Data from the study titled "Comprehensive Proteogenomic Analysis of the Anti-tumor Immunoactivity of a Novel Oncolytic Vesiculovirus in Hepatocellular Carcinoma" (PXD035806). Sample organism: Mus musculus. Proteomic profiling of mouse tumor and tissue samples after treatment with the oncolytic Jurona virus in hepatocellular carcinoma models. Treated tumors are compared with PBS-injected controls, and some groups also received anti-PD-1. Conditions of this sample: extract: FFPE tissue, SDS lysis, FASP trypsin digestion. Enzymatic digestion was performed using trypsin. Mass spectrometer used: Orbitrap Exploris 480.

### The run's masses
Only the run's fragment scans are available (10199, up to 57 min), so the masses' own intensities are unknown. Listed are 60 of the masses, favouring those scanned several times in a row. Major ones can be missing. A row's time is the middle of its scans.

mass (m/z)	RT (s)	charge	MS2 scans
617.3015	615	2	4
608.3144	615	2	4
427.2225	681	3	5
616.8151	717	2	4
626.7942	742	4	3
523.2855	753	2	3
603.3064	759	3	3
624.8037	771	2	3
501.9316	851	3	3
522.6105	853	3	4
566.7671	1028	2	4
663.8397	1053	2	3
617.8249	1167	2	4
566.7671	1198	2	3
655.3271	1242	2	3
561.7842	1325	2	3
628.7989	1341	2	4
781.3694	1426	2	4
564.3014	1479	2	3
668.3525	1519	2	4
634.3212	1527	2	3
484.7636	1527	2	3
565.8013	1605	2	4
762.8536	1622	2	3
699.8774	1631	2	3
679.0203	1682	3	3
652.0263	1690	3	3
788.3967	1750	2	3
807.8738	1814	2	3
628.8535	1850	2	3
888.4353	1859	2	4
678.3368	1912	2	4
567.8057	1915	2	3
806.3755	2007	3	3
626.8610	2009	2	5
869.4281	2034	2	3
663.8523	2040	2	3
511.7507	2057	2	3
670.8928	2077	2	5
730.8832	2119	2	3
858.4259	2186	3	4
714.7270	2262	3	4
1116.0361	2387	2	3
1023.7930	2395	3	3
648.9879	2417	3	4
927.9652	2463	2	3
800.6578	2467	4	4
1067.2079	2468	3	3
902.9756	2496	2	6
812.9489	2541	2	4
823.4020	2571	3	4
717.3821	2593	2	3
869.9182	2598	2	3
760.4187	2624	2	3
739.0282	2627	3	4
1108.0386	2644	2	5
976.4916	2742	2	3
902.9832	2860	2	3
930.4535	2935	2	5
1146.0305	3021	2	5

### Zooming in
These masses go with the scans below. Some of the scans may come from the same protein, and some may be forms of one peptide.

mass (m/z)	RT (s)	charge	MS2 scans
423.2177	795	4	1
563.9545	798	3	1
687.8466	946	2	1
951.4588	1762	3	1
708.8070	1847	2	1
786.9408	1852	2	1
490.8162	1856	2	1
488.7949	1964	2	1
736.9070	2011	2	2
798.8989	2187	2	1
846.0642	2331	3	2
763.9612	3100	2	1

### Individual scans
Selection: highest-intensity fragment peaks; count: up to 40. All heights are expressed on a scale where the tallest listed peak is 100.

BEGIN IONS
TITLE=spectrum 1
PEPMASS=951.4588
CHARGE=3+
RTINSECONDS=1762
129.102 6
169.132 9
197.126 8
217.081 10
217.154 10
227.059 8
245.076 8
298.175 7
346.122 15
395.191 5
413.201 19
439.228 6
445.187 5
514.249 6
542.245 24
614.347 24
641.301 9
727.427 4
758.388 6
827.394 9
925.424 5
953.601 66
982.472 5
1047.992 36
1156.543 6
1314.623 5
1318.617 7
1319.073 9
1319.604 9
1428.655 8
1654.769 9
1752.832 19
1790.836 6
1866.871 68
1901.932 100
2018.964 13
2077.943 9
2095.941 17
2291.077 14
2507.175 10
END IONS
Peptide: KKPSEGEEEAASAGGPQVNPMPVTDEVV (highly likely, 90%)
Protein: Cytochrome b-245 light chain (Cyba, Q61462)
Matched peaks: 129.102 = b2²⁺; 217.154 = y2; 298.175 = internal-PVT; 346.122 = internal-TDE; 413.201 = internal-PVTD; 439.228 = internal-PQVN; 542.245 = internal-PVTDE; 758.388 = y7; 827.394 = b17²⁺; 925.424 = b19-NH3²⁺; 982.472 = b20²⁺; 1047.992 = b21²⁺; 1156.543 = b11; 1314.623 = b13; 1318.617 = b26²⁺; 1428.655 = b15; 1752.832 = b18; 1866.871 = b19; 2077.943 = b21-NH3; 2291.077 = b23; 2507.175 = b25

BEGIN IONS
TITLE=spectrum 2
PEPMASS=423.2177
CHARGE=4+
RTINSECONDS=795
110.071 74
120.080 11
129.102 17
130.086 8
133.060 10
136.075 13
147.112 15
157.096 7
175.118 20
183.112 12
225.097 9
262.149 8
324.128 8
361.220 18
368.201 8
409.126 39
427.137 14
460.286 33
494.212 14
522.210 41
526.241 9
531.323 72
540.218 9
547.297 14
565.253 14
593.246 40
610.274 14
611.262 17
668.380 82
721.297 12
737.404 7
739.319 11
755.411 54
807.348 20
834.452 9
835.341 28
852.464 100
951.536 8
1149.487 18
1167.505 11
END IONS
Peptide: EC[Carbamidomethyl]HLAQVPSHAVVSR (almost certain, 99%)
Protein: Lactotransferrin (Ltf, P08071)
Matched peaks: 110.071 = imm H; 175.118 = y1; 225.097 = internal-SH; 262.149 = y2; 361.220 = y3; 409.126 = b3-H2O; 427.137 = b3; 460.286 = y4; 522.210 = b4-H2O; 531.323 = y5; 540.218 = b4; 593.246 = b5-H2O; 611.262 = b5; 668.380 = y6; 737.404 = y7-H2O; 739.319 = b6; 755.411 = y7; 834.452 = y8-H2O; 852.464 = y8; 951.536 = y9

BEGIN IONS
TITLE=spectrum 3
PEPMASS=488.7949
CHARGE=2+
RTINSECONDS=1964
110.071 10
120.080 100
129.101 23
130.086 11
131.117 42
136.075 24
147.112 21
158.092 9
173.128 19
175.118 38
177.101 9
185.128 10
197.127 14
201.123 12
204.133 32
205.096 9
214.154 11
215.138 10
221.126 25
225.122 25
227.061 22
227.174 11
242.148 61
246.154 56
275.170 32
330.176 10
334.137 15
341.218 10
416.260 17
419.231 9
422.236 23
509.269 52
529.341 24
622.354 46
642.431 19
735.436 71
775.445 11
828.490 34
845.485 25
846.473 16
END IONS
Peptide: IQILSFAGK (highly likely, 90%); else GIAVHPRAR (less likely, 5%)
Matched peaks (first sequence): 120.080 = imm F; 129.101 = y1-H2O; 130.086 = y1-NH3; 147.112 = y1; 173.128 = internal-LS-CO; 201.123 = internal-LS; 204.133 = y2; 214.154 = a2; 225.122 = b2-NH3; 227.174 = internal-IL; 242.148 = b2; 275.170 = y3; 422.236 = y4; 509.269 = y5; 622.354 = y6; 735.436 = y7; 845.485 = y8-H2O; 846.473 = y8-NH3

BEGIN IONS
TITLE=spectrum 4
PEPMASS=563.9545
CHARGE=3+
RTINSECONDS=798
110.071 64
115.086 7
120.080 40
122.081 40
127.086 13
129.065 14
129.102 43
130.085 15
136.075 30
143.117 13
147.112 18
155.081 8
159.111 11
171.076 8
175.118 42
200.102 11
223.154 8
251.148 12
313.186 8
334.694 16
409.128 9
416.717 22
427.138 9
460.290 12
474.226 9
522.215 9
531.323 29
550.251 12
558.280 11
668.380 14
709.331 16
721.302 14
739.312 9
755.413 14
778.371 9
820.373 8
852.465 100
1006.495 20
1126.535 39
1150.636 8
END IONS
The same neutral mass as scan 2, at another charge and at about the same time. Shared peaks include that scan's b3, b6, y1, y4, y5, y6, y7 and y8.
Peptide: EC[Carbamidomethyl]HLAQVPSHAVVSR (almost certain, 99%)
Protein: Lactotransferrin (Ltf, P08071)
Matched peaks: 110.071 = imm H; 175.118 = y1; 200.102 = internal-AQ; 223.154 = internal-HL-CO; 251.148 = internal-HL; 313.186 = internal-LAQ; 334.694 = y6²⁺; 409.128 = b3-H2O; 427.138 = b3; 460.290 = y4; 522.215 = b4-H2O; 531.323 = y5; 558.280 = parent-NH3³⁺; 668.380 = y6; 721.302 = b6-H2O; 739.312 = b6; 755.413 = y7; 820.373 = b7-H2O; 852.465 = y8; 1150.636 = y11

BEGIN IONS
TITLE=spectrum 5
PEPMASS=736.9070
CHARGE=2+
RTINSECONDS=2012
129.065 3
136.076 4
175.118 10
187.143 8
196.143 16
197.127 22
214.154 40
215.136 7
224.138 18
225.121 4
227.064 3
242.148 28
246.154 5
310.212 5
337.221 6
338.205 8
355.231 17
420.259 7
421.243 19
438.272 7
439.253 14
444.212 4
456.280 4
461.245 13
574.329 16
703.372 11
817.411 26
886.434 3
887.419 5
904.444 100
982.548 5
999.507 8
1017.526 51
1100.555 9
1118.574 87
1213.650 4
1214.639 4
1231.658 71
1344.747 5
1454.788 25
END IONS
Peptide: QLLTLSNELSQAR (almost certain, 99%)
Protein: Ezrin (Ezr, P26040)
Matched peaks: 175.118 = y1; 187.143 = internal-LT-CO; 197.127 = internal-LT-H2O; 214.154 = a2; 215.136 = internal-LT; 224.138 = b2-H2O; 225.121 = b2-NH3; 242.148 = b2; 246.154 = y2; 337.221 = b3-H2O; 338.205 = b3-NH3; 355.231 = b3; 438.272 = b4-H2O; 439.253 = b4-NH3; 444.212 = y4-NH3; 456.280 = b4; 461.245 = y4; 574.329 = y5; 703.372 = y6; 817.411 = y7; 886.434 = y8-H2O; 887.419 = y8-NH3; 904.444 = y8; 999.507 = y9-H2O; 1017.526 = y9; 1100.555 = y10-H2O; 1118.574 = y10; 1213.650 = y11-H2O; 1214.639 = y11-NH3; 1231.658 = y11; 1344.747 = y12

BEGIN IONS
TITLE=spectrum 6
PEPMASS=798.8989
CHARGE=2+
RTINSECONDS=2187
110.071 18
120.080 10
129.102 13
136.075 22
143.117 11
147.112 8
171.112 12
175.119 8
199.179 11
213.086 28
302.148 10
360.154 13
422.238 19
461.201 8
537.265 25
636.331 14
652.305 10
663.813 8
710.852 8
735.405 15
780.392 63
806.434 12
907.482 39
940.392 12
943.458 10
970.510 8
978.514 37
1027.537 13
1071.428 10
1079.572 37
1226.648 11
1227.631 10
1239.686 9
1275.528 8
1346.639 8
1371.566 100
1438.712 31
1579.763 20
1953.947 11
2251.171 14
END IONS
Peptide: SAPDFTATAVVDGAFK (almost certain, 99%)
Protein: Peroxiredoxin-2 (Prdx2, Q61171)
Matched peaks: 120.080 = imm F; 129.102 = y1-H2O; 147.112 = y1; 360.154 = internal-PDF; 422.238 = y4; 461.201 = internal-PDFT; 537.265 = y5; 636.331 = y6; 710.852 = y14-H2O²⁺; 735.405 = y7; 806.434 = y8; 907.482 = y9; 943.458 = b10-H2O; 978.514 = y10; 1079.572 = y11; 1226.648 = y12; 1438.712 = y14

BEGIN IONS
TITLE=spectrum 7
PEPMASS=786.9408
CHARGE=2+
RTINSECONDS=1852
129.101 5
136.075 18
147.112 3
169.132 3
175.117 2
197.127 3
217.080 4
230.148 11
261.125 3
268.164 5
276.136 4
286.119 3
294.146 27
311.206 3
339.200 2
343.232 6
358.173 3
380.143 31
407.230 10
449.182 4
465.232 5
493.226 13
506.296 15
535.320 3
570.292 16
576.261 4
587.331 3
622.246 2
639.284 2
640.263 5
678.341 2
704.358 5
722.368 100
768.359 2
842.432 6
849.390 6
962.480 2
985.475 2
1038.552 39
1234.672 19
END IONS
Peptide: LGPAPVPVGPLSPESR (highly likely, 90%)
Protein: ADP-dependent glucokinase (Adpgk, Q8VDL4)
Matched peaks: 175.117 = y1; 268.164 = b3; 311.206 = a4; 339.200 = b4; 535.320 = b6; 842.432 = y8; 1038.552 = y10; 1234.672 = y12

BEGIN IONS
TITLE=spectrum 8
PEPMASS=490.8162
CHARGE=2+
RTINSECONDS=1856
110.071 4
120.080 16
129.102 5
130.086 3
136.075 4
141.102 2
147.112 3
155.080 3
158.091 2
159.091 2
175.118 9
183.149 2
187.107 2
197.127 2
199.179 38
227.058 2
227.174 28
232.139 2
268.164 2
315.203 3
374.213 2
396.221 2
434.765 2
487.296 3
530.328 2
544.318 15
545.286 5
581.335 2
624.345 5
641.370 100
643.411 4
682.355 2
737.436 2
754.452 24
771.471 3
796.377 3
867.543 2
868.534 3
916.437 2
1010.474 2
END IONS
Peptide: LILPGLQAR (almost certain, 99%)
Protein: Stimulator of interferon genes protein (Sting1, Q3TBT3)
Matched peaks: 155.080 = internal-PG; 158.091 = y1-NH3; 175.118 = y1; 199.179 = a2; 227.174 = b2; 268.164 = internal-LPG; 374.213 = y3; 396.221 = internal-PGLQ; 487.296 = y4; 544.318 = y5; 624.345 = y6-NH3; 641.370 = y6; 754.452 = y7; 867.543 = y8

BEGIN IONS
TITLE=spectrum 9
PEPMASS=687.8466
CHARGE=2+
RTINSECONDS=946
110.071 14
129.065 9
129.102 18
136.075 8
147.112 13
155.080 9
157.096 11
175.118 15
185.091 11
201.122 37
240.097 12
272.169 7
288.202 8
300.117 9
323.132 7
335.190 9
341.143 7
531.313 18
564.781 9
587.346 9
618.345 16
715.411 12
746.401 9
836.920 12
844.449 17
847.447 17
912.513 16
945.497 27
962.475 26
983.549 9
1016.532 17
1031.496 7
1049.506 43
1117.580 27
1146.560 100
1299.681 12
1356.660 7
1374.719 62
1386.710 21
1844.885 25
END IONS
Peptide: EQTATEQAVEIR (almost certain, 99%)
Protein: Apolipoprotein B receptor (Apobr, Q8VBT6)
Matched peaks: 175.118 = y1; 240.097 = b2-H2O; 288.202 = y2; 341.143 = b3-H2O; 587.346 = y5; 715.411 = y6; 844.449 = y7; 945.497 = y8; 1016.532 = y9; 1117.580 = y10

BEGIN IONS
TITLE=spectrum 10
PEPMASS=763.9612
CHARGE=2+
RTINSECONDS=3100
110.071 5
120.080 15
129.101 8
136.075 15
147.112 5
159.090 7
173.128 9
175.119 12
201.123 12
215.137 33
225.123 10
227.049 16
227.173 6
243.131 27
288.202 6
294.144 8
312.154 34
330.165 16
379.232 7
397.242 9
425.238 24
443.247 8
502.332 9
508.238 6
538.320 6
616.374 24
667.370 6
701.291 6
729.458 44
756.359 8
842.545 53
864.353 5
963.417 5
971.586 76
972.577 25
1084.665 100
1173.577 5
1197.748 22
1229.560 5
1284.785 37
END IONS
Peptide: ELSILELLNTLLR (almost certain, 99%)
Protein: Myb-binding protein 1A (Mybbp1a, Q7TPV4)
Matched peaks: 173.128 = internal-LS-CO; 175.119 = y1; 201.123 = internal-LS; 215.137 = a2; 225.123 = b2-H2O; 227.173 = internal-IL; 243.131 = b2; 288.202 = y2; 312.154 = b3-H2O; 330.165 = b3; 425.238 = b4-H2O; 443.247 = b4; 502.332 = y4; 538.320 = b5-H2O; 616.374 = y5; 667.370 = b6-H2O; 729.458 = y6; 842.545 = y7; 971.586 = y8; 1084.665 = y9; 1197.748 = y10; 1284.785 = y11
Further peaks fit a co-eluting peptide: WGEAGAEYVVESTGVFTTMEK (3+, m/z 764.36): 147.112 = y1; 508.238 = y4; 756.359 = y6; 864.353 = b8; 963.417 = b9; 1229.560 = y11

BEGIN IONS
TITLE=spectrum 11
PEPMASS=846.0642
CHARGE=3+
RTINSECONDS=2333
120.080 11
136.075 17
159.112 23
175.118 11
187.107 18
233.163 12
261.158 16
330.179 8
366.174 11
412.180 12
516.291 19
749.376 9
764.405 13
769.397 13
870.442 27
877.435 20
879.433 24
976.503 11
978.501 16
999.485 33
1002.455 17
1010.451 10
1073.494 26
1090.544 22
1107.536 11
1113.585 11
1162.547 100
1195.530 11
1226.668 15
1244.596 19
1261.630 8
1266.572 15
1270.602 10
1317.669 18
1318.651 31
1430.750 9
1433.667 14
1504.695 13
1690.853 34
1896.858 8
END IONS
Peptide: ITYHPDGPEGQAYEVDFTPPFR (highly likely, 90%)
Protein: Lysine--tRNA ligase (Kars1, Q99MN1)
Matched peaks: 120.080 = imm F; 136.075 = imm Y; 175.118 = y1; 412.180 = internal-PEGQ; 516.291 = y4; 764.405 = y6; 879.433 = y7; 978.501 = y8; 1002.455 = y18-H2O²⁺; 1010.451 = b9; 1107.536 = y9; 1195.530 = b11; 1266.572 = b12; 1270.602 = y10
Further peaks fit a co-eluting peptide: LFIGGLNVQTSESGLR (2+, m/z 845.96): 261.158 = b2; 749.376 = y7; 877.435 = y8; 976.503 = y9; 1090.544 = y10; 1317.669 = y13; 1430.750 = y14

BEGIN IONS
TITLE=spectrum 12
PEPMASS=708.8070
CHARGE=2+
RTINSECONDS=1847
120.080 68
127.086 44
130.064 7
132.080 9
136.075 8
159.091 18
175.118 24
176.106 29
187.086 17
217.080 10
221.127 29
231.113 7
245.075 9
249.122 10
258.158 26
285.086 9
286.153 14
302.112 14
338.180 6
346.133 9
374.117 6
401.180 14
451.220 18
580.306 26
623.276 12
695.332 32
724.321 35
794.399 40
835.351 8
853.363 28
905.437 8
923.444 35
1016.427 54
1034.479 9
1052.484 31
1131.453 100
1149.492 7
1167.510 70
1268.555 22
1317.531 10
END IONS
Peptide: VWDYETGDFER (almost certain, 99%)
Protein: Platelet-activating factor acetylhydrolase IB subunit beta (Pafah1b1, P63005)
Matched peaks: 120.080 = imm F; 136.075 = imm Y; 159.091 = imm W; 175.118 = y1; 258.158 = a2; 286.153 = b2; 302.112 = internal-WD; 401.180 = b3; 623.276 = y5; 724.321 = y6; 835.351 = y7-H2O; 853.363 = y7; 1016.427 = y8; 1131.453 = y9; 1317.531 = y10

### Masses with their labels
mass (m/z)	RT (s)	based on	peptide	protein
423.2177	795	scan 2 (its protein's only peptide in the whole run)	EC[Carbamidomethyl]HLAQVPSHAVVSR	Ltf (rests on one peptide)
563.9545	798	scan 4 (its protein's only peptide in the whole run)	EC[Carbamidomethyl]HLAQVPSHAVVSR	Ltf (rests on one peptide)
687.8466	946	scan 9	EQTATEQAVEIR	Apobr
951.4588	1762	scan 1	KKPSEGEEEAASAGGPQVNPMPVTDEVV	Cyba
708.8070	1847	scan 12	VWDYETGDFER	Pafah1b1
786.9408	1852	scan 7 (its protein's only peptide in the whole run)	LGPAPVPVGPLSPESR	Adpgk (rests on one peptide)
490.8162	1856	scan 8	LILPGLQAR	Sting1
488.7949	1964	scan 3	IQILSFAGK	-
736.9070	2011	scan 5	QLLTLSNELSQAR	Ezr
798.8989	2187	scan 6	SAPDFTATAVVDGAFK	Prdx2
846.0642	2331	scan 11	ITYHPDGPEGQAYEVDFTPPFR	Kars1
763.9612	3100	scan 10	ELSILELLNTLLR	Mybbp1a